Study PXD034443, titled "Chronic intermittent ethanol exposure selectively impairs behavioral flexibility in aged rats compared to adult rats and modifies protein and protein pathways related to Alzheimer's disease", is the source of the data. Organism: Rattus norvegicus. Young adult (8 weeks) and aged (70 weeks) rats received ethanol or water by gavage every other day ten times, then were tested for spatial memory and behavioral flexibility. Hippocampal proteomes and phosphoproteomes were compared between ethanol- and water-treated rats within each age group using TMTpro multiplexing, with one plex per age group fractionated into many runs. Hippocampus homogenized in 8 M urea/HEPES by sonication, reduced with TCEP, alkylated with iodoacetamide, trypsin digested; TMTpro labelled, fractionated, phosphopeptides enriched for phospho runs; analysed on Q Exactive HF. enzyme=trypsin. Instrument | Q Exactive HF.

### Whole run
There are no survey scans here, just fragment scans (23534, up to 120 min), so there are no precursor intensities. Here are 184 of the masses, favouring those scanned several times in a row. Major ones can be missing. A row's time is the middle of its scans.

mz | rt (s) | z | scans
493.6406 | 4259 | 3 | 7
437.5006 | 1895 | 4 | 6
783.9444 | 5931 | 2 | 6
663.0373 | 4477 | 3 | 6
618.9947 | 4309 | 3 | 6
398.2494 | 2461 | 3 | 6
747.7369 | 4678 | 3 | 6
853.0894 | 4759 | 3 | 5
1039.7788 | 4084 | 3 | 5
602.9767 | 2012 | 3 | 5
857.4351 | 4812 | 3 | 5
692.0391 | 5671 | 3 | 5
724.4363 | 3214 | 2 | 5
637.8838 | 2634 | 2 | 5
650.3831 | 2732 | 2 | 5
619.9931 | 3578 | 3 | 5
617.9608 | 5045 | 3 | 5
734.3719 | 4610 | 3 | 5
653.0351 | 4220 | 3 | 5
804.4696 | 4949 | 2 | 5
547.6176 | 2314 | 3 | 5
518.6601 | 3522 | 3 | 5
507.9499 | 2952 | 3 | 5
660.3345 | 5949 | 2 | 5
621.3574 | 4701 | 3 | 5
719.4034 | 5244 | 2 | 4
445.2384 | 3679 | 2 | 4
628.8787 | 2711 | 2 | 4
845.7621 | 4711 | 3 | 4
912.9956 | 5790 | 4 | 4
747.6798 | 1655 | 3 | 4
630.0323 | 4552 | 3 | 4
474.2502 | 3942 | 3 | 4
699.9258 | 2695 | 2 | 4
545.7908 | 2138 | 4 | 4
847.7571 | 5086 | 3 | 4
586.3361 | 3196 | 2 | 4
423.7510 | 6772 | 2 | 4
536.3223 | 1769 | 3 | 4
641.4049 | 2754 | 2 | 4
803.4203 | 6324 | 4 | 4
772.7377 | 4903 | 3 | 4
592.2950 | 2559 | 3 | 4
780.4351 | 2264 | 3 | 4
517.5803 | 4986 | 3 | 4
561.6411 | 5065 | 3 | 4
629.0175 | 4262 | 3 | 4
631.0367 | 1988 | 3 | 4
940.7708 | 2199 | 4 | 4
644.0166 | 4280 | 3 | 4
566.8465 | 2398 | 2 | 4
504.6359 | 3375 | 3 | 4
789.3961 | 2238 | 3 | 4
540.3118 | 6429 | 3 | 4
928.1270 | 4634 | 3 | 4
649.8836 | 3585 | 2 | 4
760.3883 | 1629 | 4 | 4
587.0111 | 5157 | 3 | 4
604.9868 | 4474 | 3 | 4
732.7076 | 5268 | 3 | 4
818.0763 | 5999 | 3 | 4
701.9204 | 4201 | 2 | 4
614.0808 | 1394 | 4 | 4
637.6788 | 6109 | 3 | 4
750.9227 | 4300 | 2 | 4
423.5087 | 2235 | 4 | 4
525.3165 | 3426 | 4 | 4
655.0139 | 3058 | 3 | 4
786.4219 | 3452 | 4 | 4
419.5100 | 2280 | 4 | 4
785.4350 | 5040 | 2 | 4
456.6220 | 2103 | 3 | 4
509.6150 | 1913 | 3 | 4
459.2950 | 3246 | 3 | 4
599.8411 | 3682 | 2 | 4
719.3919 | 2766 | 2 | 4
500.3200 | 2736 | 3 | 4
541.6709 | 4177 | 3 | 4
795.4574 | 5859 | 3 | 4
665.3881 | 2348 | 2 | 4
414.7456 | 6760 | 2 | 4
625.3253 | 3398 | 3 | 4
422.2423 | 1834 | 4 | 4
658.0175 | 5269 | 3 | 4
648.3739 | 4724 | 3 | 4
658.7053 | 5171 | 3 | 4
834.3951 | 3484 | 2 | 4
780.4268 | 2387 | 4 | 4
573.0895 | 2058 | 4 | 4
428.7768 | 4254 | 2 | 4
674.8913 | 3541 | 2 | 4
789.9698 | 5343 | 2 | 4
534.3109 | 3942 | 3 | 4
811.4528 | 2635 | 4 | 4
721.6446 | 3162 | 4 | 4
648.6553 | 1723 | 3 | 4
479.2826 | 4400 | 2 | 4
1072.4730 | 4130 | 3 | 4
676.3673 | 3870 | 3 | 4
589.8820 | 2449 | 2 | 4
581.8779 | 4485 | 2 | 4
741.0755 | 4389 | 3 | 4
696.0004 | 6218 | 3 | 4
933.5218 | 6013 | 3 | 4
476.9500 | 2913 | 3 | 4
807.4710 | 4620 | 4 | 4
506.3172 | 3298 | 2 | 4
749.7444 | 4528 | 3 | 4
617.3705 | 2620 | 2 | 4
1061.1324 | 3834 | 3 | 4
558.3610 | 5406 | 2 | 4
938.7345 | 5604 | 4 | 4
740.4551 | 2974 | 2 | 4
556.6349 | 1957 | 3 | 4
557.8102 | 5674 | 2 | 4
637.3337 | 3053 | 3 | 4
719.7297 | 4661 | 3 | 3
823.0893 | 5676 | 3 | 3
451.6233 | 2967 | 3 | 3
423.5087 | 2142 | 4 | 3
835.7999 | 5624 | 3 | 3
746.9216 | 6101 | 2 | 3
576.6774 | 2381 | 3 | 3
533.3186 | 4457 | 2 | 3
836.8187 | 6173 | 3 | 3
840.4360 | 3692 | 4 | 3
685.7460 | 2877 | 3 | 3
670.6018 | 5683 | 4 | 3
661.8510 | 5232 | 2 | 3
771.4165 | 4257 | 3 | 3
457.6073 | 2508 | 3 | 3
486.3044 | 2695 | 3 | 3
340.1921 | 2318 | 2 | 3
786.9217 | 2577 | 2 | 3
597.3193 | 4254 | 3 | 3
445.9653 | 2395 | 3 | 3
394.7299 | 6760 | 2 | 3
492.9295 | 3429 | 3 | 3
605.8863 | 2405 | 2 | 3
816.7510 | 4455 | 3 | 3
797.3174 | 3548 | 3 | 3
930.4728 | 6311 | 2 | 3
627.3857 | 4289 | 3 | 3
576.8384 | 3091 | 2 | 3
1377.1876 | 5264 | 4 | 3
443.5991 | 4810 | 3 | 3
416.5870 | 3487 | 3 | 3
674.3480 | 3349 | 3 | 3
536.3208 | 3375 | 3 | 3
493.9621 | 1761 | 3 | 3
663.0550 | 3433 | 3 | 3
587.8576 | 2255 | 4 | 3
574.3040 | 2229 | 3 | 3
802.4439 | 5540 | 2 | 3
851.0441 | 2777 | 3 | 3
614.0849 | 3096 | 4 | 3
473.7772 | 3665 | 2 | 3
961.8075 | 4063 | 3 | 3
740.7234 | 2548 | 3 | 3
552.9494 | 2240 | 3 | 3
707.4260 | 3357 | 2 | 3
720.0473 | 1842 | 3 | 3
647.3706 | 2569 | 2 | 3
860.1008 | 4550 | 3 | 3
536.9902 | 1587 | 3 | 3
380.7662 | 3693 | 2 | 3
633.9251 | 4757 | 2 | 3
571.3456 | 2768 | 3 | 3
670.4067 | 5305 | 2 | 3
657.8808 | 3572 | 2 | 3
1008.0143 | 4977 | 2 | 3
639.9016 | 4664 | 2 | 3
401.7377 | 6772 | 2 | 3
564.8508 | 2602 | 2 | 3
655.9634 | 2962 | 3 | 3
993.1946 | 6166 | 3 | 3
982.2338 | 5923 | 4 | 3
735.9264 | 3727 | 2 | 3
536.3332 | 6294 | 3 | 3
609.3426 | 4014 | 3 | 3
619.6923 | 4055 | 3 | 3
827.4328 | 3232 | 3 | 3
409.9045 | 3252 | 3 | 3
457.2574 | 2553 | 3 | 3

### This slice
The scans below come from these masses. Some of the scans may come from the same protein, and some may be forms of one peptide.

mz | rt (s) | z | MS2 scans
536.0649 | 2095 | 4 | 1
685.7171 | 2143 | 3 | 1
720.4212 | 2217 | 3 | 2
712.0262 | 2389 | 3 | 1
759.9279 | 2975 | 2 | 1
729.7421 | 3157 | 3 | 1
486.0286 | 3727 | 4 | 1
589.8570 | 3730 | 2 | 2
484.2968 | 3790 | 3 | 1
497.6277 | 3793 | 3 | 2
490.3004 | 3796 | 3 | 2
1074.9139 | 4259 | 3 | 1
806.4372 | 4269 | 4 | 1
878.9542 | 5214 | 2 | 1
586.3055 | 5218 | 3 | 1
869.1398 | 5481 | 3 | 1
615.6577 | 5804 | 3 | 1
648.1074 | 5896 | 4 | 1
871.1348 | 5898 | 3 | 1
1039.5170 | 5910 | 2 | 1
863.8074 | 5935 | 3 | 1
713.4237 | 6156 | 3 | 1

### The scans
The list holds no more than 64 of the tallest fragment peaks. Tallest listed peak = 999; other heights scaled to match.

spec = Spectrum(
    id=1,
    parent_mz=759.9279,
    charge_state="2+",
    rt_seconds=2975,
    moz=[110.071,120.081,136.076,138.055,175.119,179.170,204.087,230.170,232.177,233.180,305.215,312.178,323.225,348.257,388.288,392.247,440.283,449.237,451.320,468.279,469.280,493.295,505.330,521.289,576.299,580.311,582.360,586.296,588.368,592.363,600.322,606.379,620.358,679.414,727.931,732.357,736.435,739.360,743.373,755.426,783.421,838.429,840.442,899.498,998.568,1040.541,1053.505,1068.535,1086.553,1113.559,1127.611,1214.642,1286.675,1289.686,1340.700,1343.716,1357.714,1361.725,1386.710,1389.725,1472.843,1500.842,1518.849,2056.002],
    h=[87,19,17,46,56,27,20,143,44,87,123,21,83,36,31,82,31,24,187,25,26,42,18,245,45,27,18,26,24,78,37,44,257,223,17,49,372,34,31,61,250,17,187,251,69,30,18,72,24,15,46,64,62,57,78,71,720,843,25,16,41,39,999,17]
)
Annotation: precursor 1518.849; y4 736.435; b3 620.358; y5 899.498; b4 783.421; b2 521.289; y3 679.414; y1 451.320; b5 840.442; tag ion 305.215; b1 392.247; a3 592.363; b7 1068.535; y6 998.568; a4 755.426; y7 1127.611; a2 493.295; a7 1040.541; y2 582.360; imm Y 136.076
Top candidate: (+304.21)-SEVYGPMK(+304.21), probability 99%
Protein: Aminopeptidase N (Anpep, P15684)
Probable second peptide in the scan: (+304.21)-SLTMVEDNDDEEEDGDELLHHHR, charge 4, m/z 760.59; its peaks: y1 175.119; y2 312.178; y3 449.237; b2 505.330; y4 586.296; b3 606.379; y9 1113.559

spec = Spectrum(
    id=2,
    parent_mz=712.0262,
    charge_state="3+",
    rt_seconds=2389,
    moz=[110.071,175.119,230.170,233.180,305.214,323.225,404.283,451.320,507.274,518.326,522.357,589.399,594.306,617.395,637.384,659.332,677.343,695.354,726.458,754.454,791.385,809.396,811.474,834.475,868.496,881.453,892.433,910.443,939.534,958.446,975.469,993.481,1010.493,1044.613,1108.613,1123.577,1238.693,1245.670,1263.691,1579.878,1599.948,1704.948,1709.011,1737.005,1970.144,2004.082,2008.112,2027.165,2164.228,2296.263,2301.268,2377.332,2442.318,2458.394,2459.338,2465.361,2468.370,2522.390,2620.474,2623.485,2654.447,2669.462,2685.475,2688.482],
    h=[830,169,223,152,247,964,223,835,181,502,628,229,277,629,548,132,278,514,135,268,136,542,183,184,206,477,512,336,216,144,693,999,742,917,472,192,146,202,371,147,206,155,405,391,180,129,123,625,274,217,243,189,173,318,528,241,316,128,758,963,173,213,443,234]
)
Annotation: b7-H2O 993.481; y1 451.320; y6 1010.493; y2 522.357; y3 637.384; b5 809.396; b4 695.354; b6-H2O 892.433; y5 881.453; b6 910.443; b4-H2O 677.343; b3 594.306; tag ion 305.214; y7 1123.577; b2 507.274; b5-H2O 791.385
Top candidate: (+304.21)-SDSTNTTIEDEDAK(+304.21), probability 99%
Protein: Calcium/calmodulin-dependent protein kinase type II subunit beta (Camk2b, P08413)

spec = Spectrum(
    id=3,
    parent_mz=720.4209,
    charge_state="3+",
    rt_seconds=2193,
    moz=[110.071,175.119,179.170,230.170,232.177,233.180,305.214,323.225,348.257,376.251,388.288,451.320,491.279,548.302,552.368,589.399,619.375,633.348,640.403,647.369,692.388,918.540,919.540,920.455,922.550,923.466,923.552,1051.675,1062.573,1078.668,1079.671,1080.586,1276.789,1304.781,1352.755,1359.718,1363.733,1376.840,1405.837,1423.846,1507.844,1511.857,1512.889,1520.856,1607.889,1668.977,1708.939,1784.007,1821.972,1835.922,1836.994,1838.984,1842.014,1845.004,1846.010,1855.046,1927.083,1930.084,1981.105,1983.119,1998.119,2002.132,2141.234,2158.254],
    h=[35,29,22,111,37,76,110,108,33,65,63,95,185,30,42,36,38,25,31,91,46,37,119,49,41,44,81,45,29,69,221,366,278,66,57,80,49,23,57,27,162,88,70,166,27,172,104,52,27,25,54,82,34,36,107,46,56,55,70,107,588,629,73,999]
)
Annotation: y7 1080.586; a7 1276.789; b5 1079.671; b2 491.279; y10 1668.977; b9 1520.856; tag ion 305.214; b11 1708.939; y1 451.320; b4 647.369; y8 1512.889; b7 1304.781; b1 376.251; b8 1405.837; y11 1784.007; a5 1051.675; y2 552.368; a4 619.375; internal GVK(+304.21) 589.399; a1 348.257; b3 548.302; y7-H2O 1062.573; b10 1607.889
Top candidate: (+304.21)-ADGVK(+304.21)PQTN(+0.98)STK(+304.21), probability 98%
Protein: Calcium/calmodulin-dependent protein kinase type II subunit beta (Camk2b, P08413)

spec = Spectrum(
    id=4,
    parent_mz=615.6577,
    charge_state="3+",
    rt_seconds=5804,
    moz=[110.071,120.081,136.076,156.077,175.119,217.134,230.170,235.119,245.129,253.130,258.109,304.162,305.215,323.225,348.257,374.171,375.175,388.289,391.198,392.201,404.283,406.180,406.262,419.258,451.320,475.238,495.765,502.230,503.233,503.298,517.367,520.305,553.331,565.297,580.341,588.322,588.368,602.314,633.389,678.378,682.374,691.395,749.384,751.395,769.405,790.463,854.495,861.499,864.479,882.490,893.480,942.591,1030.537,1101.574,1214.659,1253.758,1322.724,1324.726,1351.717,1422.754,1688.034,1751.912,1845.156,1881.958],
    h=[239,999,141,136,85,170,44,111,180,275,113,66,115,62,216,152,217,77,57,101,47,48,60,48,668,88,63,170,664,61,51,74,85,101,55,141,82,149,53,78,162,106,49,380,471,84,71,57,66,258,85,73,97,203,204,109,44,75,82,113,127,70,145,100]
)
Annotation: imm F 120.081; y1 451.320; b4 769.405; b4-H2O 751.395; b5 882.490; b3 682.374; y2 602.314; tag ion 305.215; b2 553.331; a5 854.495; b5-H2O 864.479; b1 406.262; y3 749.384
Top candidate: (+304.21)-TFESLVDFC(+47.98)K(+304.21), probability 90%
Protein: Hydroxyacyl-coenzyme A dehydrogenase, mitochondrial (Hadh, Q9WVK7)

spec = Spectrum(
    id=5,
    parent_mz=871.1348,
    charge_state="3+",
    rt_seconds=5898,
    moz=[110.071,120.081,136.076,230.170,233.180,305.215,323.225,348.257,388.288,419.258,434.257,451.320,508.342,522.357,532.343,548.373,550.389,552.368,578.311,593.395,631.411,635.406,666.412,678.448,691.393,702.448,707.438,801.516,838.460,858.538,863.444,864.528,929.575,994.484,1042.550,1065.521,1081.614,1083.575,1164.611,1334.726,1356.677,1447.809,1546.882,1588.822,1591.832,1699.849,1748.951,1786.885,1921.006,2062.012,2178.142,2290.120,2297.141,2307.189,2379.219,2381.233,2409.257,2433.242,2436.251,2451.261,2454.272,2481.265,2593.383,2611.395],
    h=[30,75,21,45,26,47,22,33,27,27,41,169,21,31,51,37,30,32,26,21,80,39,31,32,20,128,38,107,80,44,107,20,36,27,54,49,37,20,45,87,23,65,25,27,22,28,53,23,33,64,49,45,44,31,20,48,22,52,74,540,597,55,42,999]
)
Annotation: precursor 2611.395; y1 451.320; b6 863.444; y9 1334.726; imm F 120.081; y10 1447.809; b17 2062.012; y13 1748.951; b8 1065.521; y18 2178.142; tag ion 305.215; b1 434.257; y15 1921.006; y3 678.448; y2 550.389; b14 1699.849; b7 994.484; b3 578.311; y11 1546.882; b15 1786.885; b4 691.393
Top candidate: (+304.21)-EGSIGDMAVLGITESFQVK(+304.21) with a sodium ion in place of a proton (+21.982 Da) (unlocalised), probability 90%
Protein: T-complex protein 1 subunit beta (Cct2, Q5XIM9)

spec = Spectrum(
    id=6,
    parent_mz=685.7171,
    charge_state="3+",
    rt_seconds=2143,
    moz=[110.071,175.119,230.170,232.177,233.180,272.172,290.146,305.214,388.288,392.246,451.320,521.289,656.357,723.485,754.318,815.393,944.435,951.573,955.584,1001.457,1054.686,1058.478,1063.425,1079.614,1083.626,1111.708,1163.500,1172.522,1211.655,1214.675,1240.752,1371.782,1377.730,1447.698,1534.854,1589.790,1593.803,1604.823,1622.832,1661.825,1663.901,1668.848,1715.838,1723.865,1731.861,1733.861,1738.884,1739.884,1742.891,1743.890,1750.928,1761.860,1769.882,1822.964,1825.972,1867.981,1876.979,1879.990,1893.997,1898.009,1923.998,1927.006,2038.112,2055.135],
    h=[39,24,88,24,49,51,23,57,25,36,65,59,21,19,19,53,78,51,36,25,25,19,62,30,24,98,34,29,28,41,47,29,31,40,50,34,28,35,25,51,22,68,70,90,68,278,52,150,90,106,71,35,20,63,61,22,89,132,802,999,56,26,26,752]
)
Annotation: precursor 2055.135; y5 1111.708; b5 944.435; y1 451.320; b2 521.289; tag ion 305.214; b4 815.393; y8 1534.854; y6 1240.752; b1 392.246; b9 1604.823; y7 1371.782; b8 1172.522; b6 1001.457; y4 1054.686; y9 1663.901; a3 656.357; b7 1058.478
Top candidate: (+304.21)-SEYMEGGNK(+304.21)K(+304.21), probability 90%
Protein: Aminopeptidase N (Anpep, P15684)

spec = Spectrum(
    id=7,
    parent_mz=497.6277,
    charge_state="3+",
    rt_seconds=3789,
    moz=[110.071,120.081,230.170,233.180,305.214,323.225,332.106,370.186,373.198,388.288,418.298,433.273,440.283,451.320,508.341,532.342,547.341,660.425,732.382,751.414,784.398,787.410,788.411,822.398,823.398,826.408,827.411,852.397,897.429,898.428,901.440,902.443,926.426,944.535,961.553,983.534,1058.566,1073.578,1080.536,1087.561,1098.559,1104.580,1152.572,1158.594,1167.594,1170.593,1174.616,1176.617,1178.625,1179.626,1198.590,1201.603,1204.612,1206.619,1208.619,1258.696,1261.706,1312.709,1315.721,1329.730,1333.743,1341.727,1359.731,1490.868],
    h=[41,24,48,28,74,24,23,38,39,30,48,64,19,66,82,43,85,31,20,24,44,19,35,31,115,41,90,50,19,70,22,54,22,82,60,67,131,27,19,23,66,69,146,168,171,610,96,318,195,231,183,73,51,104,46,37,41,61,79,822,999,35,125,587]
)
Annotation: precursor 1490.868; b2 547.341; y2 508.341; y6 944.535; tag ion 305.214; b6 983.534; y1 451.320; b1 418.298; b3 660.425; y7 1073.578; y4 732.382
Top candidate: (+304.21)-LEIVSDGK(+304.21) with a sodium ion in place of a proton (+21.982 Da) (unlocalised), probability 40%
Protein: Glutamate receptor 1 (Gria1, P19490), if the peptide is right

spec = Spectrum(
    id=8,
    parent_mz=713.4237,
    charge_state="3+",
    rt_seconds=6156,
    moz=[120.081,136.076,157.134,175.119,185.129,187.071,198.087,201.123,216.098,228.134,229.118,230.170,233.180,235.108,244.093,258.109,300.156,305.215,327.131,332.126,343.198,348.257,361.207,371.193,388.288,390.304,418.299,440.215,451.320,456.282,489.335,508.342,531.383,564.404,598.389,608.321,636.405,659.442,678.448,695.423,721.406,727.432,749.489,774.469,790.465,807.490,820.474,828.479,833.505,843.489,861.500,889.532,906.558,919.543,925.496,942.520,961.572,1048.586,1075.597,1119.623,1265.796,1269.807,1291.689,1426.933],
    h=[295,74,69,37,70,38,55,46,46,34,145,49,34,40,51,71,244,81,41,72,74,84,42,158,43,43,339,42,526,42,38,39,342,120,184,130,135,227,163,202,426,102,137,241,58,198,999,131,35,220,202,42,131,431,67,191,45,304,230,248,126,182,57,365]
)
Annotation: b5 820.474; y1 451.320; b6 919.543; b4 721.406; b7 1048.586; b8 1119.623; internal VEA 300.156; y4 807.490; y3 678.448; y5 906.558; b3 608.321; y2 564.404; tag ion 305.215; y4-NH3 790.465; y5-NH3 889.532
Top candidate: (+304.21)-STDLVVEAIVENLK(+304.21), probability 99%
Protein: Hydroxyacyl-coenzyme A dehydrogenase, mitochondrial (Hadh, Q9WVK7)

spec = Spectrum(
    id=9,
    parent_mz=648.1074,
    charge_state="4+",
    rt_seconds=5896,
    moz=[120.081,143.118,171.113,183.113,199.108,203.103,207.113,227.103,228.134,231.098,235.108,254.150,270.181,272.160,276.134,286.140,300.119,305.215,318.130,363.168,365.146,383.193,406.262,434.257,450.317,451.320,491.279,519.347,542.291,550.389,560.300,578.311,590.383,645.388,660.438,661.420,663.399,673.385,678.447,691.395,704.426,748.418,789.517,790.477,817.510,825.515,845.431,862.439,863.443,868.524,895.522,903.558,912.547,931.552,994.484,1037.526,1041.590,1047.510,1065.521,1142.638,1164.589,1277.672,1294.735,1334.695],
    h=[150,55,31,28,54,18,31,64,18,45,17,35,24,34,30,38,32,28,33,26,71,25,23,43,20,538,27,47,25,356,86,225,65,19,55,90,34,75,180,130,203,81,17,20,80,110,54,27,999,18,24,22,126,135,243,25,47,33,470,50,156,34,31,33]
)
Compared with scan 5, the neutral mass is about 21.98 Da lighter. Shared peaks include scan 5's b3, b4, b6, b7, b8, y1, y2 and y3.
Annotation: b6 863.443; y1 451.320; b8 1065.521; y2 550.389; b7 994.484; b3 578.311; y3 678.447; b9 1164.589; imm F 120.081; b4 691.395; y5 912.547; y4 825.515; y3-NH3 661.420; b3-H2O 560.300; b5 748.418; b4-H2O 673.385; internal IG-CO 143.118; y3-H2O 660.438; b6-H2O 845.431; y7 1142.638; y6 1041.590; internal TE 231.098; b1 434.257; internal IGD 286.140; internal GIT-H2O 254.150; a4 663.399; internal GIT 272.160; b10 1277.672; b8-H2O 1047.510; b11 1334.695; internal TES 318.130; internal TES-H2O 300.119; internal SF-CO 207.113; internal IG 171.113; y9-H2O 1294.735; internal FQ 276.134; tag ion 305.215; b2 491.279; internal SFQ 363.168; a8 1037.526; internal VLG 270.181; y5-NH3 895.522; a1 406.262; internal QV 228.134; internal TE-CO 203.103; internal SF 235.108
Top candidate: (+304.21)-EGSIGDMAVLGITESFQVK(+304.21), probability 99%
Protein: T-complex protein 1 subunit beta (Cct2, Q5XIM9)

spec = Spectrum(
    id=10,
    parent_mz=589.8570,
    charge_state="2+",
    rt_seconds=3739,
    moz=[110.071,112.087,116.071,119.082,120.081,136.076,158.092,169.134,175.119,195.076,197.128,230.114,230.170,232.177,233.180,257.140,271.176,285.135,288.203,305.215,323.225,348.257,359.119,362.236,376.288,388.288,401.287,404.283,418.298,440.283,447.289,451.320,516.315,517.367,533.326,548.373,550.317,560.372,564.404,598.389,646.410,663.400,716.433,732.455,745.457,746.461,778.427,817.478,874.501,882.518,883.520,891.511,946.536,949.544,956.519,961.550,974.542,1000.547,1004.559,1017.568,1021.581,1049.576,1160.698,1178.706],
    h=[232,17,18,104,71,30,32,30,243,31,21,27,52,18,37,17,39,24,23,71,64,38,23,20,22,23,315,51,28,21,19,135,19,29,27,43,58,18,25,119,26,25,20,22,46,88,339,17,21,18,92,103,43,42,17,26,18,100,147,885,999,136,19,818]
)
Annotation: precursor 1178.706; b5 778.427; y3 401.287; y1 175.119; b6 891.511; tag ion 305.215; b3 550.317; y2-NH3 271.176; y1-NH3 158.092; b4 663.400; y2 288.203; b1 362.236; y6 716.433; y4 516.315; y7 817.478; imm R-NH3 112.087
Top candidate: (+304.21)-GTSLDLLR, probability 99%
Protein: Large ribosomal subunit protein uL15m (Mrpl15, A6JFJ5)

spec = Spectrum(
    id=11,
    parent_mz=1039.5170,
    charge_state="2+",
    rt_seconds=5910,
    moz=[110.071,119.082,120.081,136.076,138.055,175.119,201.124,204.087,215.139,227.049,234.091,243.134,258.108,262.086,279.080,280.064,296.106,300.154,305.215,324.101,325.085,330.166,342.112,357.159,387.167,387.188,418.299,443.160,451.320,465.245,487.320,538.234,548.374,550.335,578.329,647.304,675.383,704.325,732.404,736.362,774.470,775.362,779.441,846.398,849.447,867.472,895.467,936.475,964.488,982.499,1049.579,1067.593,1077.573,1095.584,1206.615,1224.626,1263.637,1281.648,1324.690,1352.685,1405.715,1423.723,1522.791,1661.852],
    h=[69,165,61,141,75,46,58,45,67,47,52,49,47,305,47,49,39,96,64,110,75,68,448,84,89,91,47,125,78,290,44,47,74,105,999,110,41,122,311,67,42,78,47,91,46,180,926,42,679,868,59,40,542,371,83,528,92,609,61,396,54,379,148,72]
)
Annotation: b2 578.329; b5 895.467; b6 982.499; b6-H2O 964.488; b9 1281.648; b7-H2O 1077.573; b8 1224.626; y2 342.112; b10 1352.685; b11 1423.723; b7 1095.584; b4 732.404; internal TC(+57.02) 262.086; b1 465.245; a5 867.472; b12 1522.791; imm Y 136.076; y3 443.160; y2-H2O 324.101; internal PGYSLE 647.304; a2 550.335; internal LEG 300.154; b9-H2O 1263.637; internal SLEG 387.188; b8-H2O 1206.615; internal SLE 330.166; internal LT 215.139; tag ion 305.215; a10 1324.690; internal SL 201.124; b11-H2O 1405.715; internal TC(+57.02)-CO 234.091; internal LE 243.134; y4-H2O 538.234; internal EGA 258.108; b3 675.383; a7 1067.593
Top candidate: (+304.21)-C(+57.02)LPGYSLEGAAVLTC(+57.02)Y, probability 99%
Protein: Seizure 6-like protein 2 (Sez6l2, A6I9J3)

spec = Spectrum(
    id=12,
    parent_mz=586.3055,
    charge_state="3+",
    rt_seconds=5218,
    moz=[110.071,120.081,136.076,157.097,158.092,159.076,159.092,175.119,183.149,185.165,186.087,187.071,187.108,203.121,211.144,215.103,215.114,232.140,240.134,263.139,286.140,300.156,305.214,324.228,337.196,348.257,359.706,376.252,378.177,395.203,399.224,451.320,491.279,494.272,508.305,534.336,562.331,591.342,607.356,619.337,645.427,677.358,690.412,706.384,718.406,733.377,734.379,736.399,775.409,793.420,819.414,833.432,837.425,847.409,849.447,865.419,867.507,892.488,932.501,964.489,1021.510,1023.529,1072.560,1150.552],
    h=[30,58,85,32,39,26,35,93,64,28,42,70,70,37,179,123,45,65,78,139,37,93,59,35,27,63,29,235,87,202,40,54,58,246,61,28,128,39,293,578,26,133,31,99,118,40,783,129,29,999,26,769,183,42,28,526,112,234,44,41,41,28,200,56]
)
Annotation: y7 793.420; b4 734.379; b5 865.419; y5 607.356; y4 494.272; b1 376.252; y8 892.488; y3 395.203; a5 837.425; internal VY 263.139; b3 677.358; y6 736.399; b2 562.331; a4 706.384; y1 175.119; internal GEL 300.156; y3-NH3 378.177; imm Y 136.076; internal GE 187.071; y2 232.140; a1 348.257; tag ion 305.214; b8 1150.552; y2-NH3 215.114; b5-H2O 847.409; b6 964.489; b7 1021.510; internal VGEL 399.224; y1-NH3 158.092; internal VGE 286.140; imm W 159.092; internal VG 157.097; y7-H2O 775.409; a2 534.336; y9 1023.529; internal GE-CO 159.076
Top candidate: (+304.21)-AWN(+0.98)GMVGELVYGR, probability 99%
Protein: Glutamate receptor 1 (Gria1, P19490)

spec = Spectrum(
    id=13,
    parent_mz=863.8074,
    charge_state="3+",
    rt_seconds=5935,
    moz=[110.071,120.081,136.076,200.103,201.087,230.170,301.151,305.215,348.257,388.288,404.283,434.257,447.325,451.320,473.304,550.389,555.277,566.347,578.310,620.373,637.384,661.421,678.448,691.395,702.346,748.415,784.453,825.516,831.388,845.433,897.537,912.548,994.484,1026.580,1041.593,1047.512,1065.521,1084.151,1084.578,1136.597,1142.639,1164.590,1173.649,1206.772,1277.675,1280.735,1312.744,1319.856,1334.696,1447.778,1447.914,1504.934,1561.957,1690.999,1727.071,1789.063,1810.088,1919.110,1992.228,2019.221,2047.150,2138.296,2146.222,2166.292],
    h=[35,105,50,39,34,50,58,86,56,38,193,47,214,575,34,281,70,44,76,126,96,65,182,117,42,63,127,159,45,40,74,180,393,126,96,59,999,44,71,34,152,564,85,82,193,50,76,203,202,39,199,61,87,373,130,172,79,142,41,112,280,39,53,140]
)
The same neutral mass as scan 9, at another charge. Shared peaks include that scan's b11, y1, y2, y3, y4, y5, y6 and y7.
Annotation: b8 1065.521; y1 451.320; b9 1164.590; b7 994.484; y2 550.389; b11 1334.696; b10 1277.675; y3 678.448; y5 912.548; y4 825.516; y7 1142.639; b4 691.395; imm F 120.081; y6 1041.593; tag ion 305.215; y9 1312.744; b3 578.310; y3-NH3 661.421; b5 748.415; b8-H2O 1047.512; b1 434.257; b6-H2O 845.433; b12 1447.778; a9 1136.597
Top candidate: (+304.21)-EGSIGDMAVLGITESFQVK(+304.21), probability 99%
Protein: T-complex protein 1 subunit beta (Cct2, Q5XIM9)

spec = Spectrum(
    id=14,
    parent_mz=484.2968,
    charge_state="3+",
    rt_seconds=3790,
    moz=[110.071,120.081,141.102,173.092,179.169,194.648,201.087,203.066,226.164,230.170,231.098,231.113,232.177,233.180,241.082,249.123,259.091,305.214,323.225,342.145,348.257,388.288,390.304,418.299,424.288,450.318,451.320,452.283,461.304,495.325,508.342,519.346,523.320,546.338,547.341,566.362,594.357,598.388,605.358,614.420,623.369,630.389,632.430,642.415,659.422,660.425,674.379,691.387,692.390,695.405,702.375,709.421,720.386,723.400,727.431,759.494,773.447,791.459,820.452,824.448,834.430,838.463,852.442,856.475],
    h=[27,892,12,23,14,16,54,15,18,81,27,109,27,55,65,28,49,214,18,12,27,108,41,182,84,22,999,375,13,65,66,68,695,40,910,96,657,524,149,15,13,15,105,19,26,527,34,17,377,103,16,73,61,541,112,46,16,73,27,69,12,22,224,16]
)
Annotation: y1 451.320; b2 547.341; b3 660.425; y4 692.390; tag ion 305.214; b1 418.299; y3-H2O 605.358; a3 632.430; y5 791.459; a2 519.346; y2 508.342; b4 759.494; a1 390.304; y4-H2O 674.379; b3-H2O 642.415; y1²⁺ 226.164; y5-H2O 773.447; y3 623.369
Top candidate: (+304.21)-LEIVS(-18.01)DGK(+304.21), probability 50%; (+304.21)-LEIVSD(-18.01)GK(+304.21), probability 40%
Protein: Glutamate receptor 1 (Gria1, P19490)

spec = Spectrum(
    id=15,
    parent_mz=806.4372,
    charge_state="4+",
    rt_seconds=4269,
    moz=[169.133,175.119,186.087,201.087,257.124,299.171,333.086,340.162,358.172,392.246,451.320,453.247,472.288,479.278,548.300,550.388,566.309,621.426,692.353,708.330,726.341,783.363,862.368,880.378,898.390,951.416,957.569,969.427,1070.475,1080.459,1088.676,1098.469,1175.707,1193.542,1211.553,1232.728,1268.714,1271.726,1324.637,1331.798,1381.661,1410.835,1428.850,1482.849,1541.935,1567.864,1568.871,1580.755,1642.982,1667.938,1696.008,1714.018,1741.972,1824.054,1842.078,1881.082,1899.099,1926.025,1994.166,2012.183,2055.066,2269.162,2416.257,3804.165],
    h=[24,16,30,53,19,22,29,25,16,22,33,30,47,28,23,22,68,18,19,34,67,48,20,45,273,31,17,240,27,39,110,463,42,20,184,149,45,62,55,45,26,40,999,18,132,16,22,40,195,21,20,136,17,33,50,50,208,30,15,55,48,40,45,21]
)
Annotation: y11 1428.850; b8 1098.469; b6 898.390; b7 969.427; y16 1899.099; y13 1642.982; b9 1211.553; y9 1232.728; y14 1714.018; y12 1541.935; y7 1088.676; b3 566.309; b4 726.341; y17 2012.183; b10 1324.637; internal AE 201.087; y15 1842.078; y16-H2O 1881.082; b5 783.363; y4 472.288; y10 1331.798; b6-H2O 880.378; y8 1175.707; y11-H2O 1410.835; b13 1580.755; b8-H2O 1080.459; b4-H2O 708.330; y15-H2O 1824.054; b7-H2O 951.416; internal GQ 186.087; internal C(+57.02)GD 333.086; b2 479.278; a8 1070.475; b11 1381.661; b3-H2O 548.300; b1 392.246; internal LGQ 299.171; b9-H2O 1193.542; y14-H2O 1696.008; internal GQA 257.124; internal GQAT 358.172; y1 175.119; y17-H2O 1994.166
Top candidate: (+304.21)-SSSC(+57.02)GDAELLGQATLPVGSPSK(+304.21)PLSR, probability 99%
Protein: C2CD2-like (C2cd2l, F7EUW3)

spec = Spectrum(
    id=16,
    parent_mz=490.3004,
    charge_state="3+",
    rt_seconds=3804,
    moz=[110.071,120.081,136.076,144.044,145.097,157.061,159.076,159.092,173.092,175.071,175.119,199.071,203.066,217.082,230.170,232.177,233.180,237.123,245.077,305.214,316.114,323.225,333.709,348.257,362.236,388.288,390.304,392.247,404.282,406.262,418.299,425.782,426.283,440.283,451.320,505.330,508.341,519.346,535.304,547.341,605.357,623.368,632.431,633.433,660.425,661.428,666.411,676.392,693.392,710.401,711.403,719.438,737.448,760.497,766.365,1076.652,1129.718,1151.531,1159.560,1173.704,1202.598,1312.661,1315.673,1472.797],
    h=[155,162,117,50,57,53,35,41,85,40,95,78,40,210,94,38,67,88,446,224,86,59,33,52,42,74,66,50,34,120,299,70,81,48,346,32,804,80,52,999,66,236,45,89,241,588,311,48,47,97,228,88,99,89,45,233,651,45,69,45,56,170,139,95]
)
Annotation: b2 547.341; y2 508.341; y1 451.320; b1 418.299; b3 660.425; y3 623.368; tag ion 305.214; y4 710.401; a2 519.346; a1 390.304; y3-H2O 605.357; a3 632.431
Top candidate: (+304.21)-LEIVSDGK(+304.21), probability 99%
Protein: Glutamate receptor 1 (Gria1, P19490)

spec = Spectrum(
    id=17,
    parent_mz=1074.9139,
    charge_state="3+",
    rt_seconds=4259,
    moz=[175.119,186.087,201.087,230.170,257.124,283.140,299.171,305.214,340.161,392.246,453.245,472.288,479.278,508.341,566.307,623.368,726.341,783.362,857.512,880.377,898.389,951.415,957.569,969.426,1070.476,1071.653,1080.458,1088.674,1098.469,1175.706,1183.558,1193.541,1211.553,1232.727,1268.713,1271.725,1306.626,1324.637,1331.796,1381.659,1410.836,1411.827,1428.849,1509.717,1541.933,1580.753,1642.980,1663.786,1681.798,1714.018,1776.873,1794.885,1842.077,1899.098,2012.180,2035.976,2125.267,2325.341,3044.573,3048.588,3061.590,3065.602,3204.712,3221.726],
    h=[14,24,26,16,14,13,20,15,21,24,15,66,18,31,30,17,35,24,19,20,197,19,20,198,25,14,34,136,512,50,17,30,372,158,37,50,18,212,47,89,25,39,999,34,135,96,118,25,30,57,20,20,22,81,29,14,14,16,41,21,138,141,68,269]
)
Same neutral mass as scan 15, at another charge and at about the same time. The peaks in common include that scan's y10, y11, y12, y13, y14, y15, y16 and y17.
Annotation: y11 1428.849; b8 1098.469; b9 1211.553; b10 1324.637; b7 969.426; b6 898.389; y9 1232.727; y7 1088.674; y12 1541.933; y13 1642.980; b13 1580.753; b11 1381.659; y16 1899.098; y4 472.288; y14 1714.018; y8 1175.706; y10 1331.796; y11-NH3 1411.827; b4 726.341; b12 1509.717; b8-H2O 1080.458; b9-H2O 1193.541; b3 566.307; b14 1681.798; y17 2012.180; internal AE 201.087; y11-H2O 1410.836; b14-H2O 1663.786; a8 1070.476; internal GQ 186.087; b1 392.246; b5 783.362; y15 1842.077; b15 1794.885; b15-H2O 1776.873; internal LGQ 299.171; b6-H2O 880.377; y14²⁺ 857.512; b7-H2O 951.415; b10-H2O 1306.626; b2 479.278; a9 1183.558; y20 2325.341; tag ion 305.214; y7-NH3 1071.653; y1 175.119; y18 2125.267; internal GQA 257.124
Top candidate: (+304.21)-SSSC(+57.02)GDAELLGQATLPVGSPSK(+304.21)PLSR, probability 99%
Protein: C2CD2-like (C2cd2l, F7EUW3)

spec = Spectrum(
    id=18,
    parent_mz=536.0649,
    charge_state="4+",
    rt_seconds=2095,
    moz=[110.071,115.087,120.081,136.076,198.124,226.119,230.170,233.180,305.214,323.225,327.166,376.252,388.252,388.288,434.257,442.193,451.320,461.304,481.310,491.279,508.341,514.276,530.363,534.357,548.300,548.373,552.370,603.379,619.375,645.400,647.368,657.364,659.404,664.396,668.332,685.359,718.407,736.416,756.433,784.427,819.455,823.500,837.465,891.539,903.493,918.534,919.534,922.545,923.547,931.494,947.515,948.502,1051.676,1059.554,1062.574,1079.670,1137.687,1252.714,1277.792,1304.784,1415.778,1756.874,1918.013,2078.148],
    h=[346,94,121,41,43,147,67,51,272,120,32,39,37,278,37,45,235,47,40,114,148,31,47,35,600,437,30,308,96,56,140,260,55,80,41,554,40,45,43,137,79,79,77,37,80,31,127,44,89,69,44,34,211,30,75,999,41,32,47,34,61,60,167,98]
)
Relative to scan 3, this peptide measures about 18.01 Da lighter. Recurring here: scan 3's b1, b2, b3, b4, b5, b7, y1 and y2. Shifted by that mass: scan 3's y7 to 1062.574.
Annotation: b5 1079.670; b3 548.300; tag ion 305.214; y1 451.320; a5 1051.676; b4 647.368; b2 491.279; a4 619.375; y5-H2O 819.455; y5 837.465; y7 1062.574; y4 736.416; y6-H2O 947.515; y4-H2O 718.407; b1 376.252; y2-H2O 534.357; y6-NH3 948.502; b7 1304.784; internal PQT 327.166; y2 552.370
Top candidate: (+304.21)-ADGVK(+304.21)PQTN(-17.03)STK(+304.21), probability 75%
Protein: Calcium/calmodulin-dependent protein kinase type II subunit beta (Camk2b, P08413), if the peptide is right

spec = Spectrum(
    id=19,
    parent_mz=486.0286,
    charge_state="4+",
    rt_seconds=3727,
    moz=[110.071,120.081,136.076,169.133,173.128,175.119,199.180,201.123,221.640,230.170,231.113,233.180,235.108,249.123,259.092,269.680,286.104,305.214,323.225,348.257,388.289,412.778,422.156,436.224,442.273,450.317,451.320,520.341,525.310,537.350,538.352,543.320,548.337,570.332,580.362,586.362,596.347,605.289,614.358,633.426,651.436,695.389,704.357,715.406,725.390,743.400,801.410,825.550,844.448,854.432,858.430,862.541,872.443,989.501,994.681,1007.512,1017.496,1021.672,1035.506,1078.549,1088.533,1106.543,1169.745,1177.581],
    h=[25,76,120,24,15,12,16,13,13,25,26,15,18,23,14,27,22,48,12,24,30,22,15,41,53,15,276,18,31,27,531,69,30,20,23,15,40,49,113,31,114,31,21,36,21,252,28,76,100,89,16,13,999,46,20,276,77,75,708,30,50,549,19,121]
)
Annotation: b5 872.443; b6 1035.506; b7 1106.543; y2 538.352; y1 451.320; a6 1007.512; b4 743.400; b8 1177.581; imm Y 136.076; y3 651.436; b3 614.358; a5 844.448; b5-H2O 854.432; b6-H2O 1017.496; b2 543.320; b1 442.273; b7-H2O 1088.533; tag ion 305.214; b3-H2O 596.347; a4 715.406; y3-H2O 633.426; b2-H2O 525.310; a7 1078.549; y2²⁺ 269.680; imm H 110.071; b4-H2O 725.390; y2-H2O 520.341; internal YA 235.108; internal EEY 422.156; internal LS-CO 173.128; a3 586.362; internal EE 259.092; internal LS 201.123; b1²⁺ 221.640
Top candidate: (+304.21)-HTAEEYAALLSK(+304.21), probability 99%
Protein: NmrA-like family domain-containing protein 1 (Nmral1, A0A8I6G633)

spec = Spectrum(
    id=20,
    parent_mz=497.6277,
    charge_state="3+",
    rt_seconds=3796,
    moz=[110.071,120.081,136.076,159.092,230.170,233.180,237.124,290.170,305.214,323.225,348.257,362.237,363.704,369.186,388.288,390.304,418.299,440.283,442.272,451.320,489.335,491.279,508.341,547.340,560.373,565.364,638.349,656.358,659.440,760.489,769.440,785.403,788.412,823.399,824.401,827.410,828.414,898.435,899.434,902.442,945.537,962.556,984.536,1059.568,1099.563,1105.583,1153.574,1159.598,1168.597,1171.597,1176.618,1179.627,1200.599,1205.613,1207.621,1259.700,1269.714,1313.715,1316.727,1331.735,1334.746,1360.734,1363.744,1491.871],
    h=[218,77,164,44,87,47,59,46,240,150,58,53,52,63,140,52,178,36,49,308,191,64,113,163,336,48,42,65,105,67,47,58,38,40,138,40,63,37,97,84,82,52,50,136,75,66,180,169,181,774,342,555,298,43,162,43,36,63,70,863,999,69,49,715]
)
Annotation: y1 451.320; tag ion 305.214; b1 418.299; b2 547.340; y2 508.341; a1 390.304
Top candidate: (+304.21)-LEIVSDGK(+304.21) with a sodium ion in place of a proton (+21.982 Da); the site is not settled, probability 35%
Protein: Glutamate receptor 1 (Gria1, P19490), if the peptide is right

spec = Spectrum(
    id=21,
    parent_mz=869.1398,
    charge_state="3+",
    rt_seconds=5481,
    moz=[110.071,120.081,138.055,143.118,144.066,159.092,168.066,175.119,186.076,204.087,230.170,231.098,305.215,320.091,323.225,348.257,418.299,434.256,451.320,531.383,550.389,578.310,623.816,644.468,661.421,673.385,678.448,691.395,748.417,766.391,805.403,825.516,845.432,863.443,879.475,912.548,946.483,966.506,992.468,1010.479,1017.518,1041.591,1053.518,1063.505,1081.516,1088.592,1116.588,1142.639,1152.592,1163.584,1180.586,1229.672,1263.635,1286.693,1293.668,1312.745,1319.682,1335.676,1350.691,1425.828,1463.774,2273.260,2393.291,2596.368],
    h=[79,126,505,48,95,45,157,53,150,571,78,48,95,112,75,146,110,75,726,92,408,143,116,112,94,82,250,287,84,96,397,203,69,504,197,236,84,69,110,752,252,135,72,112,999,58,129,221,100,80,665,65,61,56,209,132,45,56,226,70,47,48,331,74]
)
Against scan 9, this peptide measures about 16.00 Da heavier. Shared peaks include scan 9's b6, y1, y2, y3, y4, y5, y6 and y7. Moved by the same mass: that scan's b7 to 1010.479, b8 to 1081.516, b9 to 1180.586, b10 to 1293.668, b11 to 1350.691.
Annotation: b8 1081.516; b7 1010.479; y1 451.320; b9 1180.586; b6 863.443; y2 550.389; b4 691.395; b8-CH4SO 1017.518; y3 678.448; y5 912.548; b11 1350.691; y7 1142.639; b10 1293.668; y4 825.516; b3 578.310; y6 1041.591; y9 1312.745; b9-CH4SO 1116.588; imm F 120.081; internal GDM(+15.99) 320.091; b8-H2O 1063.505; b7-H2O 992.468; a9 1152.592; tag ion 305.215; y3-NH3 661.421; b5 748.417; b7-CH4SO 946.483; b4-H2O 673.385; b1 434.256; a8 1053.518; y10 1425.828; b6-H2O 845.432; b10-CH4SO 1229.672; b11-CH4SO 1286.693; internal TE 231.098; b12 1463.774
Top candidate: (+304.21)-EGSIGDM(+15.99)AVLGITESFQVK(+304.21), probability 99%
Protein: T-complex protein 1 subunit beta (Cct2, Q5XIM9)

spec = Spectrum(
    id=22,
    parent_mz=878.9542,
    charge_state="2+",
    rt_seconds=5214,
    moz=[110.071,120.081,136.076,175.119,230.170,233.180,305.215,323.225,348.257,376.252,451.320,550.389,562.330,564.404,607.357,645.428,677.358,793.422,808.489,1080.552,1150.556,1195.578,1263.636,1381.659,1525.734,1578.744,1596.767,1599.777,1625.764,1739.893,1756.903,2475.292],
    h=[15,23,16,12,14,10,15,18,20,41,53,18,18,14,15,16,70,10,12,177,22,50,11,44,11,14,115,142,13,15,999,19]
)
The same neutral mass as scan 12, at another charge and at about the same time. Shared peaks include that scan's b1, b2, b3, b8, y1, y5 and y7.
Annotation: precursor 1756.903; y10 1080.552; b3 677.358; y11 1195.578; y12 1381.659; b1 376.252; b8 1150.556; a1 348.257; b2 562.330; imm Y 136.076; tag ion 305.215; y5 607.357; y1 175.119; b9 1263.636; y7 793.422
Top candidate: (+304.21)-AWN(+0.98)GMVGELVYGR, probability 99%
Protein: Glutamate receptor 1 (Gria1, P19490)

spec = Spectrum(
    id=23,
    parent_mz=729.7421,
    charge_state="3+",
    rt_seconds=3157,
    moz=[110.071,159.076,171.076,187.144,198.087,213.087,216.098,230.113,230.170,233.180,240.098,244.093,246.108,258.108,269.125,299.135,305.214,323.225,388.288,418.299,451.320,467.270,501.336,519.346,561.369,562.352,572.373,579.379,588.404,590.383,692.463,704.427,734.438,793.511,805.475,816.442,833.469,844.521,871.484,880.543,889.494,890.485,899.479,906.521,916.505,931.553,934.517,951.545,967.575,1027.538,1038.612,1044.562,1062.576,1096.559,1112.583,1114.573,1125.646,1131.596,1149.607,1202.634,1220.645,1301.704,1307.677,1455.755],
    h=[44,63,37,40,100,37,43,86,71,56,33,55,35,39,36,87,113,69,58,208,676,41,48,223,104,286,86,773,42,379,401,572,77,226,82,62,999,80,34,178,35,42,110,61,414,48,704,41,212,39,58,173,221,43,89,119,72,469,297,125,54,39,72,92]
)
Annotation: b5 833.469; y2 579.379; b6 934.517; y1 451.320; b4 704.427; b8-H2O 1131.596; b6-H2O 916.505; y3 692.463; b3 590.383; b8 1149.607; y2-NH3 562.352; y4 793.511; b2 519.346; b7 1062.576; y6 967.575; b1 418.299; y5 880.543; b7-H2O 1044.562; b9-H2O 1202.634; tag ion 305.214; y2-H2O 561.369; internal QS-H2O 198.087; b3-H2O 572.373; internal TQ 230.113; a5 805.475; b10 1307.677; y8 1125.646; internal SA 159.076; b5-NH3 816.442; a6 906.521; y7 1038.612; internal NE 244.093; b9 1220.645; b2-H2O 501.336; internal QS 216.098; internal SAS 246.108
Top candidate: (+304.21)-LTANETQSASSTLQK(+304.21), probability 99%
Protein: non-specific serine/threonine protein kinase (Map4k4, A0A0G2K7W4)

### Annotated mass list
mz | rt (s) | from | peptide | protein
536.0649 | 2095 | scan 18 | (+304.21)-ADGVK(+304.21)PQTN(-17.03)STK(+304.21) (uncertain) | Camk2b, if the peptide is right
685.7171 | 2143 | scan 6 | (+304.21)-SEYMEGGNK(+304.21)K(+304.21) | Anpep
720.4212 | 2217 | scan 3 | (+304.21)-ADGVK(+304.21)PQTN(+0.98)STK(+304.21) | Camk2b
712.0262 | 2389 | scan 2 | (+304.21)-SDSTNTTIEDEDAK(+304.21) | Camk2b
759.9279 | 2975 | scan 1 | (+304.21)-SEVYGPMK(+304.21) | Anpep
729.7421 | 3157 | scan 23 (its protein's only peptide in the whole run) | (+304.21)-LTANETQSASSTLQK(+304.21) | Map4k4 (rests on one peptide)
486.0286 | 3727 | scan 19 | (+304.21)-HTAEEYAALLSK(+304.21) | Nmral1
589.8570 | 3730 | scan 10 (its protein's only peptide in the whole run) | (+304.21)-GTSLDLLR | Mrpl15 (rests on one peptide)
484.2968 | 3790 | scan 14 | (+304.21)-LEIVS(-18.01)DGK(+304.21) (site uncertain) | Gria1
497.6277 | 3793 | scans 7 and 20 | (+304.21)-LEIVSDGK(+304.21), carrying a sodium ion in place of a proton (+21.982 Da) at an undetermined site (only a guess) | Gria1, if the peptide is right
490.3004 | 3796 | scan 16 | (+304.21)-LEIVSDGK(+304.21) | Gria1
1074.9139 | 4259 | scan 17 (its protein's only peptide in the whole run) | (+304.21)-SSSC(+57.02)GDAELLGQATLPVGSPSK(+304.21)PLSR | C2cd2l (rests on one peptide)
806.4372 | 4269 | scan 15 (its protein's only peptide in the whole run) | (+304.21)-SSSC(+57.02)GDAELLGQATLPVGSPSK(+304.21)PLSR | C2cd2l (rests on one peptide)
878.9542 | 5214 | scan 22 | (+304.21)-AWN(+0.98)GMVGELVYGR | Gria1
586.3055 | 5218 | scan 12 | (+304.21)-AWN(+0.98)GMVGELVYGR | Gria1
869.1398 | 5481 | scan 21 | (+304.21)-EGSIGDM(+15.99)AVLGITESFQVK(+304.21) | Cct2
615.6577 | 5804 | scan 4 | (+304.21)-TFESLVDFC(+47.98)K(+304.21) | Hadh
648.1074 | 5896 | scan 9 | (+304.21)-EGSIGDMAVLGITESFQVK(+304.21) | Cct2
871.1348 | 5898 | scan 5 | (+304.21)-EGSIGDMAVLGITESFQVK(+304.21) with a sodium ion in place of a proton (+21.982 Da) (unlocalised) | Cct2
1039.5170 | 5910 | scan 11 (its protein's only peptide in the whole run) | (+304.21)-C(+57.02)LPGYSLEGAAVLTC(+57.02)Y | Sez6l2 (rests on one peptide)
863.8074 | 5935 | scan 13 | (+304.21)-EGSIGDMAVLGITESFQVK(+304.21) | Cct2
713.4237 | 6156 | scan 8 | (+304.21)-STDLVVEAIVENLK(+304.21) | Hadh

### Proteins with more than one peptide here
- Scans 1 and 6: 2 peptides of Aminopeptidase N (Anpep, P15684). These scans cover residues 196-205 and 711-718 of its 965 residues.
- Scans 2 and 3: 2 peptides of Calcium/calmodulin-dependent protein kinase type II subunit beta (Camk2b, P08413). These scans cover residues 349-360 and 395-408 of its 542 residues. Scan 18 may belong here too.
- Scans 4 and 8: 2 peptides of Hydroxyacyl-coenzyme A dehydrogenase, mitochondrial (Hadh, Q9WVK7). These scans cover residues 112-125 and 193-202 of its 314 residues.
- Scans 12, 14, 16 and 22: 2 peptides of Glutamate receptor 1 (Gria1, P19490). These scans cover residues 456-463 and 473-485 of its 907 residues. Scans 7 and 20 may belong here too.